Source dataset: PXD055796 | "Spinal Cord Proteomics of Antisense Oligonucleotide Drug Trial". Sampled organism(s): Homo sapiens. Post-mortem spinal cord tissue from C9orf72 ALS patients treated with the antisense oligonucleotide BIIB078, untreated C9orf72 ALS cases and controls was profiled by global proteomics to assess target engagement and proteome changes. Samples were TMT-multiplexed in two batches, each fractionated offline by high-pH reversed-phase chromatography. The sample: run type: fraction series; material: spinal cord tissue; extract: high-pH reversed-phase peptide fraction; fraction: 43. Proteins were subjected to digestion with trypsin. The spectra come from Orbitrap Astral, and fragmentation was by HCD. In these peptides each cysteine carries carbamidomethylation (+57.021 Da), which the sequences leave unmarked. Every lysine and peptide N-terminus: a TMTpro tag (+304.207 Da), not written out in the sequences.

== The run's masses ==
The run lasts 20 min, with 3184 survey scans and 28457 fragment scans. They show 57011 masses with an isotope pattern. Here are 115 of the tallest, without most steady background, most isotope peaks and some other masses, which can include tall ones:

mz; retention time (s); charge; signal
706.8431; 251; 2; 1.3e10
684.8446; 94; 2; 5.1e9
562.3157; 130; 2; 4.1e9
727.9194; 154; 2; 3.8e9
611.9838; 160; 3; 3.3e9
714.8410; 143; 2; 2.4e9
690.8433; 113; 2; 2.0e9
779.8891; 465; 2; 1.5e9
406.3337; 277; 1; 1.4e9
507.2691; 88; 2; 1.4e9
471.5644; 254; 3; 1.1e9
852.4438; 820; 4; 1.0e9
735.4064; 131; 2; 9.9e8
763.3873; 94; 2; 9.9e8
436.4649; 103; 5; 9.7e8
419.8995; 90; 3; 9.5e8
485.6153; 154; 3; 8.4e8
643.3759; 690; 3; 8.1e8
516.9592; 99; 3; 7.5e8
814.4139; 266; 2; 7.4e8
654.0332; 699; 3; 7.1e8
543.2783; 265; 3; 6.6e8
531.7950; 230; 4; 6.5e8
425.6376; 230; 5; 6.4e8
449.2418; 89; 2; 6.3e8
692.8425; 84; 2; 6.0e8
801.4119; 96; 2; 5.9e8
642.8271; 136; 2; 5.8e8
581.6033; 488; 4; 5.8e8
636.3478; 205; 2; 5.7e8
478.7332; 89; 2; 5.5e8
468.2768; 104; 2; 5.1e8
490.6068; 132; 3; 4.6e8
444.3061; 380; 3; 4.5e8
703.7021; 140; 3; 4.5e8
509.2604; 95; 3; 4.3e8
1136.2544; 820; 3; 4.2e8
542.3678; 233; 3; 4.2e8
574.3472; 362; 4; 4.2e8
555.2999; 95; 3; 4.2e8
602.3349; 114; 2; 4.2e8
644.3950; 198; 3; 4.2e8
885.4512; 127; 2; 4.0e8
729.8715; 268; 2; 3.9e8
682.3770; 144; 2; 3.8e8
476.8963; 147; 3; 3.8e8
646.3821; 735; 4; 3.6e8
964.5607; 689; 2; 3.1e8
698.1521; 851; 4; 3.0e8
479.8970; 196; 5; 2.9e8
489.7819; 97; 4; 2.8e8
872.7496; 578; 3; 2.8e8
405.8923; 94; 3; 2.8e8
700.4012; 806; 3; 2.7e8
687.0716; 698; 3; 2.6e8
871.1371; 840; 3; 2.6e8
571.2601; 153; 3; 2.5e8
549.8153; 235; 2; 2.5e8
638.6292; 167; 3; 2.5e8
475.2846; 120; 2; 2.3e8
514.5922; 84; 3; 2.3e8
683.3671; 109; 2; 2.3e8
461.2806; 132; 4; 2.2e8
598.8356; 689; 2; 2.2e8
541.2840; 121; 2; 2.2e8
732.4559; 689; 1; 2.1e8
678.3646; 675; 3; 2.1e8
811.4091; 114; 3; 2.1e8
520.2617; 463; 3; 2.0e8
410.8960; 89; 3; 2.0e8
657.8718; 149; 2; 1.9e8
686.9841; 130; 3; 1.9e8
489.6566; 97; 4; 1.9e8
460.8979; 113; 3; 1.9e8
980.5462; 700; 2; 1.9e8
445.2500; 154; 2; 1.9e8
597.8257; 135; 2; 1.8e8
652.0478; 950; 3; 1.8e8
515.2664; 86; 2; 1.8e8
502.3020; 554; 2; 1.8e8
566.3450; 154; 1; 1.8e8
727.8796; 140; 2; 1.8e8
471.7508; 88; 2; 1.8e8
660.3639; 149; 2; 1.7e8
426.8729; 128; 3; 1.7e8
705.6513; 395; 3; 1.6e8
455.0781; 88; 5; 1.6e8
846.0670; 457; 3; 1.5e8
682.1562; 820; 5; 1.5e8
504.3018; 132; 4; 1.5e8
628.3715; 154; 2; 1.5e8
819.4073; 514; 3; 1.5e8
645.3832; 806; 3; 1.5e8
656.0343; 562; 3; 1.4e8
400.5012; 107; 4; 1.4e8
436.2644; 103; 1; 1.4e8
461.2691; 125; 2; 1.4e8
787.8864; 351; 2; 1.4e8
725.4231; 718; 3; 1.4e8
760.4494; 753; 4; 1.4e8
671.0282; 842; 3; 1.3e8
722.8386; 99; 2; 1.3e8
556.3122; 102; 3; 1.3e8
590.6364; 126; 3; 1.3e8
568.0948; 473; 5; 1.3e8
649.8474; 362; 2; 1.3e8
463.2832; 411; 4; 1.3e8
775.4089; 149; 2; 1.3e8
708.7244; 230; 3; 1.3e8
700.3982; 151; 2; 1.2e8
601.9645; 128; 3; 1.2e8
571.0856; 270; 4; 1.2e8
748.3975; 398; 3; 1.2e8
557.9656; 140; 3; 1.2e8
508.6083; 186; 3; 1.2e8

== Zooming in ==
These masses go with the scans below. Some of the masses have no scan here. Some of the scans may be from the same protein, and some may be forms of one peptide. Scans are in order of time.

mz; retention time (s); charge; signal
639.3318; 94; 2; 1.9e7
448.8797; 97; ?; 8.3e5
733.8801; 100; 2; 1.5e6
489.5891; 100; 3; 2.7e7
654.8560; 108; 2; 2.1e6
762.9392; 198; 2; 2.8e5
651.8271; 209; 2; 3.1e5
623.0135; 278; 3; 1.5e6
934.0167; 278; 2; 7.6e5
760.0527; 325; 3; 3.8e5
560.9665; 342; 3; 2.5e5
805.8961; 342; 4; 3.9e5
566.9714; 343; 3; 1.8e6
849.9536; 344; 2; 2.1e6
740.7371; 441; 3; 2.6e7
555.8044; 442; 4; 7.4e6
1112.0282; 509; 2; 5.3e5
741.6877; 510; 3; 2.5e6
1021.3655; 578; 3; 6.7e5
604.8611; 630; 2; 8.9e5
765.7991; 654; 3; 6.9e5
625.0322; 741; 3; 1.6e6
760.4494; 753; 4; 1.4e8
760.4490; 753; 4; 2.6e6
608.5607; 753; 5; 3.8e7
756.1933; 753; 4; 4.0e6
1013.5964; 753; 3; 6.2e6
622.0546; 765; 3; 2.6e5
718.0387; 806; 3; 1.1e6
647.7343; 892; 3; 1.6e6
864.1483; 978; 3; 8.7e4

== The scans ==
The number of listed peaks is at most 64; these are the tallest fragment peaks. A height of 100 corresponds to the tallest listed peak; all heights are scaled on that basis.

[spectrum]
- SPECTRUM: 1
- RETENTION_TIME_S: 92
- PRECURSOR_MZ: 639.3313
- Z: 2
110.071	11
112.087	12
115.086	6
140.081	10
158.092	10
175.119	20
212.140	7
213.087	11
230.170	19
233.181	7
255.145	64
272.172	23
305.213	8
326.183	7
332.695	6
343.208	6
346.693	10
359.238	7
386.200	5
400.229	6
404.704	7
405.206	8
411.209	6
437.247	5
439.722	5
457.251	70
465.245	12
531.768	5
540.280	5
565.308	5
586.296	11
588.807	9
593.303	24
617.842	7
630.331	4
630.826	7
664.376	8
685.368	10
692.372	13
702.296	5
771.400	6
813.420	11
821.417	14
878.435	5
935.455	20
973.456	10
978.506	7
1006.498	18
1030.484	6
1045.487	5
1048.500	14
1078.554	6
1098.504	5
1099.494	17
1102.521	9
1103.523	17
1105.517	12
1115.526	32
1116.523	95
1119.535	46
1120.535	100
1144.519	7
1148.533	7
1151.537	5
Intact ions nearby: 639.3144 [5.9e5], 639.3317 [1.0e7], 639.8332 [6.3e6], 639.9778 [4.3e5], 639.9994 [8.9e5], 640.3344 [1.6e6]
Candidates, best first:
#1 CQVEGGAPR (near certain)
From: Intercellular adhesion molecule 1 (ICAM1, P05362)
Identified fragments: y1 +R at 175.119 | y2 +P at 272.172 | y3 +A at 343.208 | y4 +G at 400.229 | y5 +G at 457.251 | y6 +E at 586.296 | y7 +V at 685.368 | y8 +Q at 813.420 | b1 +C at 465.245 | b2 +Q at 593.303 | b3 +V at 692.372 | b4 +E at 821.417 | b5 +G at 878.435 | b6 +G at 935.455 | b7 +A at 1006.498 | y1-NH3 at 158.092 | y2-NH3 at 255.145 | y3-NH3 at 326.183 | a1 at 437.247 | a2 at 565.308 | a3 at 664.376 | parent-H2O++ at 630.331 | parent-NH3++ at 630.826 | R-NH3 immonium at 112.087 | tag ion at 305.213

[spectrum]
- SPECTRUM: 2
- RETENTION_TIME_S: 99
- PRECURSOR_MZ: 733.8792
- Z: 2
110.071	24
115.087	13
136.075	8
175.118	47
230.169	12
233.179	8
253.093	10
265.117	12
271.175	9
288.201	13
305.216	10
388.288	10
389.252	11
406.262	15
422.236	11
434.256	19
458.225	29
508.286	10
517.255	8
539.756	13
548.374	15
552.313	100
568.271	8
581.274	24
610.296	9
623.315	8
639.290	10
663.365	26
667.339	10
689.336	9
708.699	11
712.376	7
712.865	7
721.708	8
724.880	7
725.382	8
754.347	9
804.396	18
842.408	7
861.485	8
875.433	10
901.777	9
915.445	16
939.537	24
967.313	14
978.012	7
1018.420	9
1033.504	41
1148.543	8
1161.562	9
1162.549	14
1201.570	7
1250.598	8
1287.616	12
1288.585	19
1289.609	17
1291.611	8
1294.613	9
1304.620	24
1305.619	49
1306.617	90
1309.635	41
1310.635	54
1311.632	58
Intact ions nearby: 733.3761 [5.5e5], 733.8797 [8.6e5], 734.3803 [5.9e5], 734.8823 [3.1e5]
Candidates, best first:
#1 ESAAHDYTLR (near certain)
From: Tyrosine-protein phosphatase non-receptor type 11 (PTPN11, Q06124)
Identified fragments: y1 +R at 175.118 | y2 +L at 288.201 | y3 +T at 389.252 | y4 +Y at 552.313 | y5 +D at 667.339 | y6 +H at 804.396 | y7 +A at 875.433 | y9 +SA at 1033.504 | y9++ at 517.255 | b1 +E at 434.256 | b4 +SAA at 663.365 | b6 +HD at 915.445 | b6++ at 458.225 | b7++ +Y at 539.756 | y2-NH3 at 271.175 | b8-H2O++ at 581.274 | a1 at 406.262 | parent-H2O++ at 724.880 | internal HD at 253.093 | internal YT at 265.117 | H immonium at 110.071 | Y immonium at 136.075 | parent-H2O++ M+1 at 725.382

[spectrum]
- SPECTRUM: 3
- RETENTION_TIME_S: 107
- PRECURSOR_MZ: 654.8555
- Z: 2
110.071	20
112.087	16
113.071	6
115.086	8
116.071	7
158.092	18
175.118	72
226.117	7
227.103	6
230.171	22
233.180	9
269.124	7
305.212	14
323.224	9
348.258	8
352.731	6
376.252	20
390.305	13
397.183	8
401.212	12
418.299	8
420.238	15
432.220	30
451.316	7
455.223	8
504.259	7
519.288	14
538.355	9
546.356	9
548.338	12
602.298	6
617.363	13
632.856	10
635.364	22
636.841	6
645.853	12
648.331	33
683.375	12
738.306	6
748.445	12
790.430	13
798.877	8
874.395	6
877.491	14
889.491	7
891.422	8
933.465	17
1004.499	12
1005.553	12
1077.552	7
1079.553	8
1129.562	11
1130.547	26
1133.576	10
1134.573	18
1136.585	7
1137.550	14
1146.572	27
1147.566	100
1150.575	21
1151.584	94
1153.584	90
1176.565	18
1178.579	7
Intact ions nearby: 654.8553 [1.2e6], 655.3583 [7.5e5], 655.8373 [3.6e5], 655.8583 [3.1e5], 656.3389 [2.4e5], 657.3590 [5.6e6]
Candidates, best first:
#1 ATASLEQER (near certain)
From: Wolframin (WFS1, O76024)
Identified fragments: y1 +R at 175.118 | y3 +QE at 432.220 | y8 at 933.465 | b1 +A at 376.252 | b3 +TA at 548.338 | b4 +S at 635.364 | b5 +L at 748.445 | b6 +E at 877.491 | b7 +Q at 1005.553 | y1-NH3 at 158.092 | b4-H2O at 617.363 | a1 at 348.258 | parent-H2O++ at 645.853 | R-NH3 immonium at 112.087 | tag ion at 305.212

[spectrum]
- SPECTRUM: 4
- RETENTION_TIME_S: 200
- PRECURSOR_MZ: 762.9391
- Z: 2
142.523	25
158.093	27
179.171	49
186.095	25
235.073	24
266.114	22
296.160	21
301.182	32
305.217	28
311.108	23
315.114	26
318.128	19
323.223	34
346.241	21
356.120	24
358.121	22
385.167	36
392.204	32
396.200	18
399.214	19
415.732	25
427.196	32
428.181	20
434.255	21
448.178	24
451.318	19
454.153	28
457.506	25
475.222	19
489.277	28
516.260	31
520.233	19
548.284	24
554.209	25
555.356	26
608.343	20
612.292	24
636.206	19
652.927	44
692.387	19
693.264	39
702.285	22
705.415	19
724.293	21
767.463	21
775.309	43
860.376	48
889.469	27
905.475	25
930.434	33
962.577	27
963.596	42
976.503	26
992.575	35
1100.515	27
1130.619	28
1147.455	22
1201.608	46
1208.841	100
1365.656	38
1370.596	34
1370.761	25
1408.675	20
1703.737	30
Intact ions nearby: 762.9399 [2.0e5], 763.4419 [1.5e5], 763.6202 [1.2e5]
Candidates, best first: none found

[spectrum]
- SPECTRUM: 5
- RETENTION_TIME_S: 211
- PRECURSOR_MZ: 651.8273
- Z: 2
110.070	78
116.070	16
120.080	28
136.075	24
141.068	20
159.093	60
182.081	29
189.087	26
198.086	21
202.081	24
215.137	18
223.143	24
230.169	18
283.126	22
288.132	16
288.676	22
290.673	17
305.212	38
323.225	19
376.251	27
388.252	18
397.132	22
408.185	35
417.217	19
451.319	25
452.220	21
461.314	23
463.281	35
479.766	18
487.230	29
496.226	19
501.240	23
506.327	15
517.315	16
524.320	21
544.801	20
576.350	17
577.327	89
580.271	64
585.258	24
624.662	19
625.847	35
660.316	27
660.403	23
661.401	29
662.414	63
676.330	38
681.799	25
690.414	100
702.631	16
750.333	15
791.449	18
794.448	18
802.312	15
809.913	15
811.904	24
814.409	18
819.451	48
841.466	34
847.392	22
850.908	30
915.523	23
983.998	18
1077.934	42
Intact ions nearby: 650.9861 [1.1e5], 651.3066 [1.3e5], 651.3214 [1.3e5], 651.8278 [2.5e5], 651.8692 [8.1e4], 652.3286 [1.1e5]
Candidates, best first:
#1 ASNLENSTY (near certain)
From: Coatomer subunit alpha (COPA, P53621)
Identified fragments: y1 +Y at 182.081 | y2 +T at 283.126 | b1 +A at 376.251 | b2 +S at 463.281 | b3 +N at 577.327 | b4 +L at 690.414 | b5 +E at 819.451 | a4 at 662.414 | Y immonium at 136.075 | tag ion at 305.212

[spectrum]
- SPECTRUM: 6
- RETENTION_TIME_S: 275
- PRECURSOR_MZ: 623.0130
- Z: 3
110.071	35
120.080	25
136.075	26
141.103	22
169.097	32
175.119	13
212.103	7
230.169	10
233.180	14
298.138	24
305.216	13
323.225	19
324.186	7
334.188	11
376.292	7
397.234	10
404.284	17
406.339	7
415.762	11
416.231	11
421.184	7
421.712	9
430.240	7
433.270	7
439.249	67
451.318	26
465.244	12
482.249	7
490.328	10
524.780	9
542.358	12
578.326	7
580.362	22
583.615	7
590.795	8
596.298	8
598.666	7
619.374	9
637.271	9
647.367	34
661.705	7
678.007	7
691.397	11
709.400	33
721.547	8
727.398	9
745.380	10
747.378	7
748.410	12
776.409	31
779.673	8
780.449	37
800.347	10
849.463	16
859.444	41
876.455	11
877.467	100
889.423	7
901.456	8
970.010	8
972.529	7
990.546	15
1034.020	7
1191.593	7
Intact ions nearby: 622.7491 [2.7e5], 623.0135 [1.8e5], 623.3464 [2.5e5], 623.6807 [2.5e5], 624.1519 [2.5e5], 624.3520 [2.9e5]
Candidates, best first:
#1 VNEETLPAEEK (near certain)
From: Nesprin-1 (SYNE1, Q8NF91)
Identified fragments: y1 +K at 451.318 | y2 +E at 580.362 | y3 +E at 709.400 | y4 +A at 780.449 | y5++ +P at 439.249 | b1 +V at 404.284 | b3 +NE at 647.367 | b4 +E at 776.409 | b5 +T at 877.467 | b6 +L at 990.546 | y3-H2O at 691.397 | y5-H2O++ at 430.240 | b5-H2O at 859.444 | b6-H2O at 972.529 | a1 at 376.292 | a2 at 490.328 | a3 at 619.374 | a4 at 748.410 | a5 at 849.463 | internal PA-CO at 141.103 | internal PA at 169.097 | internal PAE at 298.138 | tag ion at 305.216

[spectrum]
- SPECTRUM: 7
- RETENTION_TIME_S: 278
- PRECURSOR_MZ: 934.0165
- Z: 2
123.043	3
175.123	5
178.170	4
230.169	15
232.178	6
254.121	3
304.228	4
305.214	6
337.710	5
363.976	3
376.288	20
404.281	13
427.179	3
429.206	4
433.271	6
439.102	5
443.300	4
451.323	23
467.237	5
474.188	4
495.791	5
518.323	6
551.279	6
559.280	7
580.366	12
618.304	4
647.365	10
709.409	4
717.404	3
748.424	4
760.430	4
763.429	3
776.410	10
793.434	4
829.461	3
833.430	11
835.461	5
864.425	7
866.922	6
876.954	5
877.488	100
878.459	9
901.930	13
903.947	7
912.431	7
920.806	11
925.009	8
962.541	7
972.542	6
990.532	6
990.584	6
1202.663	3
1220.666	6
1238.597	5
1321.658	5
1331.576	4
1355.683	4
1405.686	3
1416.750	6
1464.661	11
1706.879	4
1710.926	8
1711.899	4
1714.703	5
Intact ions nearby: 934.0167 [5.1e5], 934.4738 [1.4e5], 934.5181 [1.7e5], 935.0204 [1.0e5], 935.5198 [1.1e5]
The same neutral mass as scan 6, in a different charge state and at about the same time. The peaks in common include scan 6's b1, b3, b4, b6, y1, y2 and y3.
Candidates, best first:
#1 VNEETLPAEEK (near certain)
From: Nesprin-1 (SYNE1, Q8NF91)
Identified fragments: y1 +K at 451.323 | y2 +E at 580.366 | y3 +E at 709.409 | y5 +PA at 877.488 | y6 +L at 990.584 | y6++ at 495.791 | y8 +ET at 1220.666 | b1 +V at 404.281 | b2 +N at 518.323 | b3 +E at 647.365 | b4 +E at 776.410 | b6 +TL at 990.532 | y4-NH3 at 763.429 | y8-H2O at 1202.663 | b6-H2O at 972.542 | a1 at 376.288 | a6 at 962.541 | parent-H2O++ at 925.009 | internal PAEE at 427.179 | tag ion at 305.214

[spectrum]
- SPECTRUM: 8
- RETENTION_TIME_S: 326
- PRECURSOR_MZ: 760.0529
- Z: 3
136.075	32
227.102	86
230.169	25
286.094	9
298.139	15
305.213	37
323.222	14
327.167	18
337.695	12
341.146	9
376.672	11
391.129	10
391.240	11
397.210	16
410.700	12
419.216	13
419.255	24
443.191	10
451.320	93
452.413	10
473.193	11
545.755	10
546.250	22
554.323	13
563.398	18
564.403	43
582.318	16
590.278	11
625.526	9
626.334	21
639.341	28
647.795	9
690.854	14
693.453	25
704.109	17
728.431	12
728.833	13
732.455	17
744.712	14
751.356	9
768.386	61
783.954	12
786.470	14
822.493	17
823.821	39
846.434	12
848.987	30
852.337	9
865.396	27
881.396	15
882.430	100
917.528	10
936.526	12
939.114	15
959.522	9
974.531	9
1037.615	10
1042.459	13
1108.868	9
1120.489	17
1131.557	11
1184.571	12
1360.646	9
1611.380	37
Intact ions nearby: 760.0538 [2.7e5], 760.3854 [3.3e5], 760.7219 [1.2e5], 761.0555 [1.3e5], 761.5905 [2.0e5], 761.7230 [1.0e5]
Candidates, best first:
#1 NYGENPEAYNEELK (near certain)
From: Tyrosine-protein phosphatase non-receptor type 23 (PTPN23, Q9H3S7)
Identified fragments: y1 +K at 451.320 | y2 +L at 564.403 | y3 +E at 693.453 | y4 +E at 822.493 | y5 +N at 936.526 | b1 +N at 419.255 | b2 +Y at 582.318 | b3 +G at 639.341 | b4 +E at 768.386 | b5 +N at 882.430 | b4-NH3 at 751.356 | b5-NH3 at 865.396 | a2 at 554.323 | internal PEA at 298.139 | internal ENP at 341.146 | Y immonium at 136.075 | tag ion at 305.213

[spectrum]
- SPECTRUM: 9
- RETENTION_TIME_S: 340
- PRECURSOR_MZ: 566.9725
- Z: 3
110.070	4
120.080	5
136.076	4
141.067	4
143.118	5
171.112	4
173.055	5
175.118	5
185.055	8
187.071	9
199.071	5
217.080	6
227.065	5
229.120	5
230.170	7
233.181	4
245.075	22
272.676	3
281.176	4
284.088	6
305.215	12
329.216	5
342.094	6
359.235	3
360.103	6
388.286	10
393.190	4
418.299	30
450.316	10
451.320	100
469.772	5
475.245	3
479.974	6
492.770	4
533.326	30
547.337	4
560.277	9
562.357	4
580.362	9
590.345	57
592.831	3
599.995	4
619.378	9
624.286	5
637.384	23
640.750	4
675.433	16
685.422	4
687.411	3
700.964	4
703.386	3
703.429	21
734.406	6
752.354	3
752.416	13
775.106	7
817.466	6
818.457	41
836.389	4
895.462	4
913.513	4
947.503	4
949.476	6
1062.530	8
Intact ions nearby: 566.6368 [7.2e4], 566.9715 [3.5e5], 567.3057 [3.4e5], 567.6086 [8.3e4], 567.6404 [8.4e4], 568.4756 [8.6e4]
Candidates, best first:
#1 LDGLDEDGEK (near certain)
From: Alpha-2-macroglobulin receptor-associated protein (LRPAP1, P30533)
Identified fragments: y1 +K at 451.320 | y2 +E at 580.362 | y3 +G at 637.384 | y4 +D at 752.416 | b1 +L at 418.299 | b2 +D at 533.326 | b3 +G at 590.345 | b4 +L at 703.429 | b5 +D at 818.457 | b6 +E at 947.503 | b7 +D at 1062.530 | y3-H2O at 619.378 | y4-H2O at 734.406 | b4-H2O at 685.422 | a3 at 562.357 | a4 at 675.433 | internal GL-CO at 143.118 | internal GL at 171.112 | internal DG at 173.055 | internal GE at 187.071 | internal DE-CO at 217.080 | internal DE-H2O at 227.065 | internal LD at 229.120 | internal DE at 245.075 | internal DED-H2O at 342.094 | internal DED at 360.103 | tag ion at 305.215

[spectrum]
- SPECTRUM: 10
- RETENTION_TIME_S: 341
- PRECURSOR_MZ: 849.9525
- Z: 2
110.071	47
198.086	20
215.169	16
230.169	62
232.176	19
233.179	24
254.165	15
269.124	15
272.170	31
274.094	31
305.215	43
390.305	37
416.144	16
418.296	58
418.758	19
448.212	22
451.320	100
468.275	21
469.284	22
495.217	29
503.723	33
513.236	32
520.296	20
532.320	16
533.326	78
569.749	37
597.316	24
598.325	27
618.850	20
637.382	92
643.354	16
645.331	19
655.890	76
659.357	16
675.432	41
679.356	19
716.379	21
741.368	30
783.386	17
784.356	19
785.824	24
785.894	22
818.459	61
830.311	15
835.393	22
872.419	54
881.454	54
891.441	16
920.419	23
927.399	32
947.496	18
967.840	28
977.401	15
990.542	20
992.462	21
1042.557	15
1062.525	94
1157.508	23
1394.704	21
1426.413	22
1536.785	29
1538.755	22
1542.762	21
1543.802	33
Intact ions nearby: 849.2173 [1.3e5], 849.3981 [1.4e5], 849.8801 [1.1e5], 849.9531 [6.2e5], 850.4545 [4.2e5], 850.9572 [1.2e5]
Same neutral mass as scan 9, at another charge and at about the same time. The peaks in common include scan 9's b1, b2, b5, b6, b7, y1 and y3.
Candidates, best first:
#1 LDGLDEDGEK (near certain)
From: Alpha-2-macroglobulin receptor-associated protein (LRPAP1, P30533)
Identified fragments: y1 +K at 451.320 | y3 +GE at 637.382 | y5 +ED at 881.454 | b1 +L at 418.296 | b2 +D at 533.326 | b5 +GLD at 818.459 | b6 +E at 947.496 | b7 +D at 1062.525 | a1 at 390.305 | tag ion at 305.215

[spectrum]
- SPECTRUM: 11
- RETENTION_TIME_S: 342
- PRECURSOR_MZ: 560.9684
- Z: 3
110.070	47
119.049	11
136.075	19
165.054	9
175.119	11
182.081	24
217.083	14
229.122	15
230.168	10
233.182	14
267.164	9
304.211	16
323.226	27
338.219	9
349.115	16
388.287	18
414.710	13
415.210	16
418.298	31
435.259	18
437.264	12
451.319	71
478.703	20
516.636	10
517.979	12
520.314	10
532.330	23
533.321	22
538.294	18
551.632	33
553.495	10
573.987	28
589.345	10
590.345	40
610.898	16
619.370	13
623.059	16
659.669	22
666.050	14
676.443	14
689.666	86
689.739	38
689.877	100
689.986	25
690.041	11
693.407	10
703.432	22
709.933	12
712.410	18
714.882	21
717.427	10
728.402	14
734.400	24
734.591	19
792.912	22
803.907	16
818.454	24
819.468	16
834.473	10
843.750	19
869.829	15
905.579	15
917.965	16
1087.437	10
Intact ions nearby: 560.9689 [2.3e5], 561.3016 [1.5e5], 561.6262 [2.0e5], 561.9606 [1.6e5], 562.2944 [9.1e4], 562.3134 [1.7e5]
Against scan 10, this peptide measures about 18.01 Da lighter. Shared peaks include scan 10's b1, b2, b5 and y1. Moved by the same mass: scan 10's y3 to 619.370.
Candidates, best first:
#1 LDGLDEDGE[Dehydrated]K (very likely)
From: Alpha-2-macroglobulin receptor-associated protein (LRPAP1, P30533)
Identified fragments: y1 +K at 451.319 | y3 +GE[Dehydrated] at 619.370 | y4 +D at 734.400 | b1 +L at 418.298 | b2 +D at 533.321 | b3 +G at 590.345 | b4 +L at 703.432 | b5 +D at 818.454

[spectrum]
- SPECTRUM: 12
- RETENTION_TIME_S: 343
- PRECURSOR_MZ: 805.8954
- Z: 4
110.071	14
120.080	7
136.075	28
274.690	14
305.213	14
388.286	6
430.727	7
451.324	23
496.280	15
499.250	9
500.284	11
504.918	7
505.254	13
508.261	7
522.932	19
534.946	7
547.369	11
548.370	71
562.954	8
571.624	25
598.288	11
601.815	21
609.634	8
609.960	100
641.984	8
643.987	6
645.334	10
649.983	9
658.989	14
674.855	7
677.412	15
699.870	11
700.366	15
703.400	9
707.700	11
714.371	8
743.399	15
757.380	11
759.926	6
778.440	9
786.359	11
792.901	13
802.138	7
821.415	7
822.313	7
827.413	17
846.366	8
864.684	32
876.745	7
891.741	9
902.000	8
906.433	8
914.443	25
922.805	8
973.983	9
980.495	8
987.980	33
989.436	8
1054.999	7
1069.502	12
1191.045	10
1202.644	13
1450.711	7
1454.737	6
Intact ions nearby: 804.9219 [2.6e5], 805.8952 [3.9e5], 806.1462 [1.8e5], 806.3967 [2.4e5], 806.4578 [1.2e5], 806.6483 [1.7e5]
Candidates, best first:
#1 TRDEALPDSHSAQDFYENYEPK (near certain)
From: Phosphorylase b kinase gamma catalytic chain, skeletal muscle/heart isoform (PHKG1, Q16816)
Identified fragments: y1 +K at 451.324 | y2 +P at 548.370 | y2++ at 274.690 | y3 +E at 677.412 | b8 at 1202.644 | b8++ at 601.815 | b9++ +S at 645.334 | b11++ +HS at 757.380 | b11+++ at 505.254 | b12++ +A at 792.901 | b13+++ +Q at 571.624 | b14++ +D at 914.443 | b14+++ at 609.960 | b15++ +F at 987.980 | b15+++ at 658.989 | b16++ +Y at 1069.502 | b18++ +EN at 1191.045 | b20+++ +YE at 891.741 | b5-NH3++ at 430.727 | H immonium at 110.071 | F immonium at 120.080 | Y immonium at 136.075 | tag ion at 305.213

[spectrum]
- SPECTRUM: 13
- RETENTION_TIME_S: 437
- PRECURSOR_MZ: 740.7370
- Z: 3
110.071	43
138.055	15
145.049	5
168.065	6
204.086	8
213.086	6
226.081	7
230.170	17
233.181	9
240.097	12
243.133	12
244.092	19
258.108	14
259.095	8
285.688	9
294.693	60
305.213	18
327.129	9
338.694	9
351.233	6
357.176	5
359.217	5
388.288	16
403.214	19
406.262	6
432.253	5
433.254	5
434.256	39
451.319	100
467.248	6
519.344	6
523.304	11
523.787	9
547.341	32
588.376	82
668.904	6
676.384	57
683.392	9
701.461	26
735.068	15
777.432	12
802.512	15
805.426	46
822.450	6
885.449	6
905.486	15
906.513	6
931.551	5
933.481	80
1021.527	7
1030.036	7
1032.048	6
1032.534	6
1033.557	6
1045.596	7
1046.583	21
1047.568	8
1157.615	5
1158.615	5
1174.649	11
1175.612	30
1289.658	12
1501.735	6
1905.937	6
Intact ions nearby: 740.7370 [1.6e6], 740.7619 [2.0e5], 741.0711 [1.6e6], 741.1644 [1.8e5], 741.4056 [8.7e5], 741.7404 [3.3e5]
Candidates, best first:
#1 ELEEQLENETLHK (near certain)
From: Shootin-1 (SHTN1, A0MZ66)
Identified fragments: y1 +K at 451.319 | y2 +H at 588.376 | y2++ at 294.693 | y3 +L at 701.461 | y3++ at 351.233 | y4 +T at 802.512 | y5 +E at 931.551 | y6 +N at 1045.596 | y6++ at 523.304 | y7 +E at 1174.649 | b1 +E at 434.256 | b2 +L at 547.341 | b3 +E at 676.384 | b4 +E at 805.426 | b5 +Q at 933.481 | b6 +L at 1046.583 | b7 +E at 1175.612 | b8 +N at 1289.658 | b12++ at 885.449 | b7-H2O at 1157.615 | b10-H2O at 1501.735 | a1 at 406.262 | a2 at 519.344 | a4 at 777.432 | a5 at 905.486 | parent-NH3+++ at 735.068 | internal EN-H2O at 226.081 | internal EQ-H2O at 240.097 | internal LE at 243.133 | internal EN at 244.092 | internal EQ at 258.108 | internal LEN at 357.176 | H immonium at 110.071 | tag ion at 305.213 | b7-H2O M+1 at 1158.615

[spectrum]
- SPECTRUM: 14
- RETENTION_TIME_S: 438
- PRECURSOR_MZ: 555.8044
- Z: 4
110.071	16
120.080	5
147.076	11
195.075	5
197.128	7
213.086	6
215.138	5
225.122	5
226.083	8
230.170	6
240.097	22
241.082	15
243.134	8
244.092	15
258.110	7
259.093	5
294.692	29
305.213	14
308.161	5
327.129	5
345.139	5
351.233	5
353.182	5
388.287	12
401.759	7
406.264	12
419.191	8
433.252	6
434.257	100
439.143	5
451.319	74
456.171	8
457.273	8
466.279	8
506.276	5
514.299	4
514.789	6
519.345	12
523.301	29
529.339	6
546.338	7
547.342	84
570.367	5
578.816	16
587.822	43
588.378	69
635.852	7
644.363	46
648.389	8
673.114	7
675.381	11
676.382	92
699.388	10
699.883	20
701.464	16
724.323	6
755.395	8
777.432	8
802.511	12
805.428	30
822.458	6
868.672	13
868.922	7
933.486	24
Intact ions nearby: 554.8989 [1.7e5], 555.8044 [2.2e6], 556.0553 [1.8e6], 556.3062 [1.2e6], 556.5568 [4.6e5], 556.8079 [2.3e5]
Same neutral mass as scan 13, at another charge and at about the same time. Shared peaks include that scan's b5, y1, y2, y2++, y3, y3++, y4 and y6++.
Candidates, best first:
#1 ELEEQLENETLHK (near certain)
From: Shootin-1 (SHTN1, A0MZ66)
Identified fragments: y1 +K at 451.319 | y2 +H at 588.378 | y2++ at 294.692 | y3 +L at 701.464 | y3++ at 351.233 | y4 +T at 802.511 | y4++ at 401.759 | y5++ +E at 466.279 | y6++ +N at 523.301 | y7++ +E at 587.822 | y8++ +L at 644.363 | b1 +E at 434.257 | b2 +L at 547.342 | b3 +E at 676.382 | b4 +E at 805.428 | b5 +Q at 933.486 | y2-H2O at 570.367 | y5-H2O++ at 457.273 | y6-H2O++ at 514.299 | y6-NH3++ at 514.789 | y7-H2O++ at 578.816 | y8-NH3++ at 635.852 | y9-H2O++ at 699.388 | y9-NH3++ at 699.883 | a1 at 406.264 | a2 at 519.345 | a3 at 648.389 | a4 at 777.432 | internal TL-H2O at 197.128 | internal TL at 215.138 | internal LE-H2O at 225.122 | internal EN-H2O at 226.083 | internal EQ-H2O at 240.097 | internal EE-H2O at 241.082 | internal LE at 243.134 | internal EN at 244.092 | internal EQ at 258.110 | internal EE at 259.093 | internal NET-H2O at 327.129 | internal NET at 345.139 | H immonium at 110.071 | tag ion at 305.213

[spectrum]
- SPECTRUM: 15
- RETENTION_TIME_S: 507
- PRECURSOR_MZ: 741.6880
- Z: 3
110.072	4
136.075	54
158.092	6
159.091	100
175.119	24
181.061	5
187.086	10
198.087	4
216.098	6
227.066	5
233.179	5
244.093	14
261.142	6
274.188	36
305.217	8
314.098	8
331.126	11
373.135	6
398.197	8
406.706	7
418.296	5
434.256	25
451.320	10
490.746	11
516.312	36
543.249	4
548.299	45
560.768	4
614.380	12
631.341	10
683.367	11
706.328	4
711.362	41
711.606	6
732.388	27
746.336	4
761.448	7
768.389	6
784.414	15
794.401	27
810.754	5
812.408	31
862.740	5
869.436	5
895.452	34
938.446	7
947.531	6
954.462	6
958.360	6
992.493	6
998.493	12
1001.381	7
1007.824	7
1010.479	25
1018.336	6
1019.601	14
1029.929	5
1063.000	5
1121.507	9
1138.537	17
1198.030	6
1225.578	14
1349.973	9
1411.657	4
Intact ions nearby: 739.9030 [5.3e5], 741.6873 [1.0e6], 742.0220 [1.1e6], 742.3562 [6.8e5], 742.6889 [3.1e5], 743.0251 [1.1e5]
Candidates, best first:
#1 ENYTWSQDYTDLEVR (near certain)
From: NudC domain-containing protein 3 (NUDCD3, Q8IVD9)
Identified fragments: y1 +R at 175.119 | y2 +V at 274.188 | y4 +LE at 516.312 | y5 +D at 631.341 | y6 +T at 732.388 | y7 +Y at 895.452 | y8 +D at 1010.479 | y9 +Q at 1138.537 | y10 +S at 1225.578 | y11 +W at 1411.657 | y11++ at 706.328 | b1 +E at 434.256 | b2 +N at 548.299 | b3 +Y at 711.362 | b4 +T at 812.408 | b5 +W at 998.493 | y1-NH3 at 158.092 | y9-NH3 at 1121.507 | y9-H2O++ at 560.768 | b4-H2O at 794.401 | a3 at 683.367 | a4 at 784.414 | internal SQ-H2O at 198.087 | internal SQ at 216.098 | internal QD at 244.093 | internal SQD at 331.126 | Y immonium at 136.075 | W immonium at 159.091

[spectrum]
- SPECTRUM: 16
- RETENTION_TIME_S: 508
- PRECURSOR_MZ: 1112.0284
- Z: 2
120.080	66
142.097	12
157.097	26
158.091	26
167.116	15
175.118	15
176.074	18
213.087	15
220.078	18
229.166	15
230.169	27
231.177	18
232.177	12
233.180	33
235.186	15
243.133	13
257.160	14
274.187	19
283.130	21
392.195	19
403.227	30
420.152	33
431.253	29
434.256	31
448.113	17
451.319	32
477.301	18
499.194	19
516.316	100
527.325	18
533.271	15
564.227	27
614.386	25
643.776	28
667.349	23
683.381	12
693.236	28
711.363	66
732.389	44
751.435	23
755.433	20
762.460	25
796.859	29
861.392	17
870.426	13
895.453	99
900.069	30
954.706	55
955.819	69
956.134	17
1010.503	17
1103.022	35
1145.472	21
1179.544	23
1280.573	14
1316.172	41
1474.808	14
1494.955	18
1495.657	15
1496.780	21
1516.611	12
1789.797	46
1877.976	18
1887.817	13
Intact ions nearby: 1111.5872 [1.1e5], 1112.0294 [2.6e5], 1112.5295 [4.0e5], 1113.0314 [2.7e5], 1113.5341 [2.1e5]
The same neutral mass as scan 15, at another charge and at about the same time. Shared peaks include scan 15's b1, b3, y1, y2, y4, y6 and y7.
Candidates, best first:
#1 ENYTWSQDYTDLEVR (near certain)
From: NudC domain-containing protein 3 (NUDCD3, Q8IVD9)
Identified fragments: y1 +R at 175.118 | y2 +V at 274.187 | y3 +E at 403.227 | y4 +L at 516.316 | y6 +TD at 732.389 | y7 +Y at 895.453 | y14 at 1789.797 | b1 +E at 434.256 | b3 +NY at 711.363 | y1-NH3 at 158.091 | y2-NH3 at 257.160 | y12-NH3 at 1495.657 | parent-H2O++ at 1103.022

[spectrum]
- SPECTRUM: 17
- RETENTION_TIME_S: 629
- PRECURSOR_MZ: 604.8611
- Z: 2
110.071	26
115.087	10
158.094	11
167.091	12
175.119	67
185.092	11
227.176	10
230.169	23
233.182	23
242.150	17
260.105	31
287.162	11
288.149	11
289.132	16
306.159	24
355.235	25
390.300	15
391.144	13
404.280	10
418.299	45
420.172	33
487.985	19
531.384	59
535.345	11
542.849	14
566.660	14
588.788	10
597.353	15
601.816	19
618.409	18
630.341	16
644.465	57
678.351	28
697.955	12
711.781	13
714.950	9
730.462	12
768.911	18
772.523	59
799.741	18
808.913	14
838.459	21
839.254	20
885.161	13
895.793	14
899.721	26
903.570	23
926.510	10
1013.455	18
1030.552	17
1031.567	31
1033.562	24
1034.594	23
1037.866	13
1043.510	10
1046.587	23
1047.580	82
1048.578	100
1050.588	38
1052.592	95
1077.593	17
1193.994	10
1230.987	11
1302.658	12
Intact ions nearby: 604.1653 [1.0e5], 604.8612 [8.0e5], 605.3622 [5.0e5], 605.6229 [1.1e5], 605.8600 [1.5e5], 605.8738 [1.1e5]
Candidates, best first:
#1 IILQMMR (very likely)
From: Diacylglycerol kinase alpha (DGKA, P23743)
Identified fragments: y1 +R at 175.119 | y2 +M at 306.159 | y5 +LQM at 678.351 | b1 +I at 418.299 | b2 +I at 531.384 | b3 +L at 644.465 | b4 +Q at 772.523 | b5 +M at 903.570 | b6 +M at 1034.594 | y1-NH3 at 158.094 | y2-H2O at 288.149 | y2-NH3 at 289.132 | y3-NH3 at 420.172 | a1 at 390.300 | internal ILQ at 355.235 | internal QMM at 391.144

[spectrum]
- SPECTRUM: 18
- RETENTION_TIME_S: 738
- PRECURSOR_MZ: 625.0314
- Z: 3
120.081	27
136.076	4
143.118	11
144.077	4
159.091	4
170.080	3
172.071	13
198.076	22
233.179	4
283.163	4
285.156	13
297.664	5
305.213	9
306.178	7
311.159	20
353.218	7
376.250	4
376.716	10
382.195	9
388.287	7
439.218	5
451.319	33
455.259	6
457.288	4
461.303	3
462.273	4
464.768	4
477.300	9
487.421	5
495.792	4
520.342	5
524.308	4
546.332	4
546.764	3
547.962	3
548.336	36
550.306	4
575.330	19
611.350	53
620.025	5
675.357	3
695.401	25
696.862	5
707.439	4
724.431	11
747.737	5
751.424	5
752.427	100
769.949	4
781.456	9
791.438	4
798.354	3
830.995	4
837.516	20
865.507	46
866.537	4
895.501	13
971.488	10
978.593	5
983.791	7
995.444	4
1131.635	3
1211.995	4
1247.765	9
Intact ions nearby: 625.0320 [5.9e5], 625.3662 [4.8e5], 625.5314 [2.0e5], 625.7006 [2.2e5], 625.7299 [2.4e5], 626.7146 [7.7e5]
Candidates, best first:
#1 ATAFGILNGLCK (near certain)
From: Synaptic vesicle glycoprotein 2B (SV2B, Q7L1I2)
Identified fragments: y1 +K at 451.319 | y2 +C at 611.350 | y2++ at 306.178 | y3 +L at 724.431 | y4 +G at 781.456 | y5 +N at 895.501 | b1 +A at 376.250 | b2 +T at 477.300 | b3 +A at 548.336 | b4 +F at 695.401 | b5 +G at 752.427 | b6 +I at 865.507 | b7 +L at 978.593 | y2-NH3++ at 297.664 | b9-H2O at 1131.635 | a3 at 520.342 | a6 at 837.516 | internal NG-CO at 144.077 | internal NG at 172.071 | internal LNG at 285.156 | F immonium at 120.081 | tag ion at 305.213

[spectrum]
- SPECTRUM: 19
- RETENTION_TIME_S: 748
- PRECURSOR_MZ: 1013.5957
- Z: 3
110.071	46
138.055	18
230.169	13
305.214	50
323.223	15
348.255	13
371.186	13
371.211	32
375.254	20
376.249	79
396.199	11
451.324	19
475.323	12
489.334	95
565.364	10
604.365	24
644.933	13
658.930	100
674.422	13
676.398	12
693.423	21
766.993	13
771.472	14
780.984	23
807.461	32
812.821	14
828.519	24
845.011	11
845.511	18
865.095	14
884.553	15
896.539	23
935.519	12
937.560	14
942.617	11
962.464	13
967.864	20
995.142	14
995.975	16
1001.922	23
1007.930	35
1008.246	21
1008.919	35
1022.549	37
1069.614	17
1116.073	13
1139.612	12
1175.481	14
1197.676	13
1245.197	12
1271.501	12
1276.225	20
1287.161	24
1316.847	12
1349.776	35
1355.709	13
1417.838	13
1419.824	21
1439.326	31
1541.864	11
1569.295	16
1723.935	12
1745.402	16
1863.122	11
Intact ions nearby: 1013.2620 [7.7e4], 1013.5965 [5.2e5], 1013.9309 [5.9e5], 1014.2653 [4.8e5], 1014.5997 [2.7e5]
Candidates, best first:
#1 ALPGQLKPFETLLSQNQGGK (near certain)
From: Glutathione S-transferase P (GSTP1, P09211)
Identified fragments: y1 +K at 451.324 | y3 +GG at 565.364 | y4 +Q at 693.423 | y5 +N at 807.461 | y6 +Q at 935.519 | y7 +S at 1022.549 | y10 +TLL at 1349.776 | b1 +A at 376.249 | b2 +L at 489.334 | b5 +PGQ at 771.472 | b6 +L at 884.553 | b7 +K at 1316.847 | b7++ at 658.930 | b9++ +PF at 780.984 | b10++ +E at 845.511 | y4-NH3 at 676.398 | y14-NH3++ at 1069.614 | a1 at 348.255 | parent-NH3+++ at 1007.930 | internal PGQLK at 828.519 | tag ion at 305.214

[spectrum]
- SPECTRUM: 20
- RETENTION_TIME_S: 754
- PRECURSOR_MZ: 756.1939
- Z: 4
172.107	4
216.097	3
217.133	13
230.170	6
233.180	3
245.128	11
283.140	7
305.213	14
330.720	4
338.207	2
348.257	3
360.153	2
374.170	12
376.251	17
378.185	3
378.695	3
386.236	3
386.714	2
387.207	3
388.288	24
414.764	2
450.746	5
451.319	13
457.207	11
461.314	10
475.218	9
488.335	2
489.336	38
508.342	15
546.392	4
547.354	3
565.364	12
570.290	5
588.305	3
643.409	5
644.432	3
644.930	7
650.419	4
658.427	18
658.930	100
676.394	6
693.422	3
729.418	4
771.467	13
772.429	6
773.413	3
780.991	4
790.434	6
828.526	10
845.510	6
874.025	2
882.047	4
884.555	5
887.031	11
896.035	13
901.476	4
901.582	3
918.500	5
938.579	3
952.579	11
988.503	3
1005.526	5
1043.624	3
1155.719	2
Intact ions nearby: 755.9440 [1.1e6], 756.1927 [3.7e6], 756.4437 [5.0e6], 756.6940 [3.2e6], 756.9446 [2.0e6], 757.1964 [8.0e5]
Against scan 19, the neutral mass is about 17.02 Da lighter. Recurring here: that scan's b5, b6, b7++, b9++, b10++, y1, y3 and y4. Shifted by that mass: that scan's y5 to 790.434, y6 to 918.500, y7 to 1005.526.
Candidates, best first:
#1 ALPGQLKPFETLLSQN[Ammonia-loss]QGGK (likely)
From: Glutathione S-transferase P (GSTP1, P09211), if the peptide is right
Identified fragments: y1 +K at 451.319 | y2 +G at 508.342 | y3 +G at 565.364 | y4 +Q at 693.422 | y5 +N[Ammonia-loss] at 790.434 | y6 +Q at 918.500 | y7 +S at 1005.526 | b1 +A at 376.251 | b2 +L at 489.336 | b4 +PG at 643.409 | b5 +Q at 771.467 | b6 +L at 884.555 | b7++ +K at 658.930 | b9++ +PF at 780.991 | b10++ +E at 845.510 | b11++ +T at 896.035 | b12++ +L at 952.579 | y3-H2O at 547.354 | y4-NH3 at 676.394 | y5-NH3 at 773.413 | y5-NH3++ at 387.207 | y6-NH3 at 901.476 | y7-NH3 at 988.503 | b7-NH3++ at 650.419 | b11-H2O++ at 887.031 | b14-H2O++ at 1043.624 | a1 at 348.257 | internal SQ at 216.097 | internal PF-CO at 217.133 | internal PF at 245.128 | internal PGQ at 283.140 | internal PFE at 374.170 | internal PFET at 475.218 | internal LK at 546.392 | internal PFETL at 588.305 | internal PGQLK at 828.526 | tag ion at 305.213

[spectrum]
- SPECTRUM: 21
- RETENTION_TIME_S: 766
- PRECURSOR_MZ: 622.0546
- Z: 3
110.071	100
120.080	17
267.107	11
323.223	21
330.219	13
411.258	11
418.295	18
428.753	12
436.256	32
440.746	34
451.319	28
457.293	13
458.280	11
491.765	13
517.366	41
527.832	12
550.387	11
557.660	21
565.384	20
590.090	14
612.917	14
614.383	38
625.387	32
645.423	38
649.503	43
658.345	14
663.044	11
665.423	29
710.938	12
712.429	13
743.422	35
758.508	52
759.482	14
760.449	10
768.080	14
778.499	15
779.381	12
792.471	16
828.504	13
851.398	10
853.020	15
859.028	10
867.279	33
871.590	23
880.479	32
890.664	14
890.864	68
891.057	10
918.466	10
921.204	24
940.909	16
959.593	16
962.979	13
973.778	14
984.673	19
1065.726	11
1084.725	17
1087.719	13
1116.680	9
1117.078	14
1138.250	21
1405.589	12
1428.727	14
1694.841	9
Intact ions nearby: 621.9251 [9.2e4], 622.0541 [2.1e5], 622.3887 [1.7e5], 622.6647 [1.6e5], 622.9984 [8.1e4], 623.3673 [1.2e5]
Candidates, best first:
#1 LVQLILHEYK (near certain)
From: Developmentally-regulated GTP-binding protein 2 (DRG2, P55039)
Identified fragments: y1 +K at 451.319 | y2 +Y at 614.383 | y3 +E at 743.422 | y4 +H at 880.479 | y4++ at 440.746 | b1 +L at 418.295 | b2 +V at 517.366 | b3 +Q at 645.423 | b4 +L at 758.508 | b5 +I at 871.590 | b6 +L at 984.673 | H immonium at 110.071

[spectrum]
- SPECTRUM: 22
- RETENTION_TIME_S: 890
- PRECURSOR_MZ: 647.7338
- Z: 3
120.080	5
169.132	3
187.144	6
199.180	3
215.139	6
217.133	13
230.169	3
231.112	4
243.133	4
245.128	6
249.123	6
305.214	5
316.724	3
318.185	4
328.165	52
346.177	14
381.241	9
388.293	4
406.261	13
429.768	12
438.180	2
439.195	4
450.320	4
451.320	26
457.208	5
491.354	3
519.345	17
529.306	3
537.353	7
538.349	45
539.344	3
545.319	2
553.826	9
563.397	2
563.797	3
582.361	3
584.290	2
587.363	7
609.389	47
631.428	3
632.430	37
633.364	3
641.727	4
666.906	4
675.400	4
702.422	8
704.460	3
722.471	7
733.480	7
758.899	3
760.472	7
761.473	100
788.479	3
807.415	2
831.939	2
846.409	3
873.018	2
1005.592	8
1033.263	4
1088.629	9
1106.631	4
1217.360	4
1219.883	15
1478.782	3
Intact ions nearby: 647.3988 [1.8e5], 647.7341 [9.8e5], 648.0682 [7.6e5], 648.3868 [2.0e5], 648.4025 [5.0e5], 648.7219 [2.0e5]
Candidates, best first:
#1 TLIEPFTLLASK (near certain)
From: NF-kappa-B inhibitor-interacting Ras-like protein 1 (NKIRAS1, Q9NYS0)
Identified fragments: y1 +K at 451.320 | y2 +S at 538.349 | y3 +A at 609.389 | y4 +L at 722.471 | b1 +T at 406.261 | b2 +L at 519.345 | b3 +I at 632.430 | b4 +E at 761.473 | b6 +PF at 1005.592 | b7 +T at 1106.631 | y4-H2O at 704.460 | b7-H2O at 1088.629 | a2 at 491.354 | a4 at 733.480 | parent-H2O+++ at 641.727 | internal TL-CO at 187.144 | internal TL at 215.139 | internal PF-CO at 217.133 | internal FT-H2O at 231.112 | internal IE at 243.133 | internal PF at 245.128 | internal FT at 249.123 | internal PFT-H2O at 328.165 | internal PFT at 346.177 | F immonium at 120.080 | tag ion at 305.214

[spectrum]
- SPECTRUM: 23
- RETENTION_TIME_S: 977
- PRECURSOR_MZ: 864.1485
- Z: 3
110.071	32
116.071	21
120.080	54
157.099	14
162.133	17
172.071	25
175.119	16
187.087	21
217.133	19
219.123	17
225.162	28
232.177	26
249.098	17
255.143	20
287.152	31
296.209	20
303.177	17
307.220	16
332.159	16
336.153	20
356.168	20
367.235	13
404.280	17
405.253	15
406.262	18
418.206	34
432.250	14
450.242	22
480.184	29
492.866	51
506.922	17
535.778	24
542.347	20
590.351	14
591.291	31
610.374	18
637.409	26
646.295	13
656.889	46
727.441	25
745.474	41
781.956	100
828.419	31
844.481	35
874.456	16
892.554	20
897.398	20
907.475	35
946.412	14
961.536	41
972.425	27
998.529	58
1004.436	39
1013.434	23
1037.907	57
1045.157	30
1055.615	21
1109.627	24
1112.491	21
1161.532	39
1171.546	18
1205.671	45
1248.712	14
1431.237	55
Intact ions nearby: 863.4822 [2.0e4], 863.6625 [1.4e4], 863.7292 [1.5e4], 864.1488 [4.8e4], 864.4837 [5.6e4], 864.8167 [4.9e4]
Candidates, best first:
#1 VLLDFLDQHPFSFTPLIQR (near certain)
From: Importin-11 (IPO11, Q9UI26)
Identified fragments: y1 +R at 175.119 | y2 +Q at 303.177 | y6 at 727.441 | y8 +SF at 961.536 | y10 +PF at 1205.671 | b1 +V at 404.280 | b4 +LLD at 745.474 | b5 +F at 892.554 | b8 +LDQ at 1248.712 | H immonium at 110.071 | F immonium at 120.080

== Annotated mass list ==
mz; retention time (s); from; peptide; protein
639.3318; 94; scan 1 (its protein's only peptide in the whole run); CQVEGGAPR; ICAM1 (rests on one peptide)
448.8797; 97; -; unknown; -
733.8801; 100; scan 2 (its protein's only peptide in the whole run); ESAAHDYTLR; PTPN11 (rests on one peptide)
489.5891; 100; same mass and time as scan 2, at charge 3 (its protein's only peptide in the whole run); ESAAHDYTLR; PTPN11 (rests on one peptide)
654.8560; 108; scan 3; ATASLEQER; WFS1
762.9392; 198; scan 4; unknown; -
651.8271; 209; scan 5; ASNLENSTY; COPA
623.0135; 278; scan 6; VNEETLPAEEK; SYNE1
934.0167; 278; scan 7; VNEETLPAEEK; SYNE1
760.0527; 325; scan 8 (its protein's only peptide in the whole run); NYGENPEAYNEELK; PTPN23 (rests on one peptide)
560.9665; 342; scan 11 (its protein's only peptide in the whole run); LDGLDEDGE[Dehydrated]K; LRPAP1 (rests on one peptide)
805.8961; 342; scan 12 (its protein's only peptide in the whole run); TRDEALPDSHSAQDFYENYEPK; PHKG1 (rests on one peptide)
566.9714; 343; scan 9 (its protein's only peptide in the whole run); LDGLDEDGEK; LRPAP1 (rests on one peptide)
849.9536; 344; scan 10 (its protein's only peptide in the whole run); LDGLDEDGEK; LRPAP1 (rests on one peptide)
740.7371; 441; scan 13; ELEEQLENETLHK; SHTN1
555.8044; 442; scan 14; ELEEQLENETLHK; SHTN1
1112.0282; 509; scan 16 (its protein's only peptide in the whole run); ENYTWSQDYTDLEVR; NUDCD3 (rests on one peptide)
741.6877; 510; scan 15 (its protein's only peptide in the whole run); ENYTWSQDYTDLEVR; NUDCD3 (rests on one peptide)
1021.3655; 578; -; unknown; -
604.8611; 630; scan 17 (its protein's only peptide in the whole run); IILQMMR; DGKA (rests on one peptide)
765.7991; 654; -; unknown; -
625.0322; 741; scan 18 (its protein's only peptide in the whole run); ATAFGILNGLCK; SV2B (rests on one peptide)
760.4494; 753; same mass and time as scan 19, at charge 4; ALPGQLKPFETLLSQNQGGK; GSTP1
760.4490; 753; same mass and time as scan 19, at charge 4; ALPGQLKPFETLLSQNQGGK; GSTP1
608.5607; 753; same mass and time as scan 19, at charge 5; ALPGQLKPFETLLSQNQGGK; GSTP1
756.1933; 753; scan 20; ALPGQLKPFETLLSQN[Ammonia-loss]QGGK (uncertain); GSTP1, if the peptide is right
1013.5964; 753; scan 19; ALPGQLKPFETLLSQNQGGK; GSTP1
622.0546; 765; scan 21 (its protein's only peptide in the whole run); LVQLILHEYK; DRG2 (rests on one peptide)
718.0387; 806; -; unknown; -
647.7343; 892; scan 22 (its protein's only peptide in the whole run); TLIEPFTLLASK; NKIRAS1 (rests on one peptide)
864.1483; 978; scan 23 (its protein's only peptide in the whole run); VLLDFLDQHPFSFTPLIQR; IPO11 (rests on one peptide)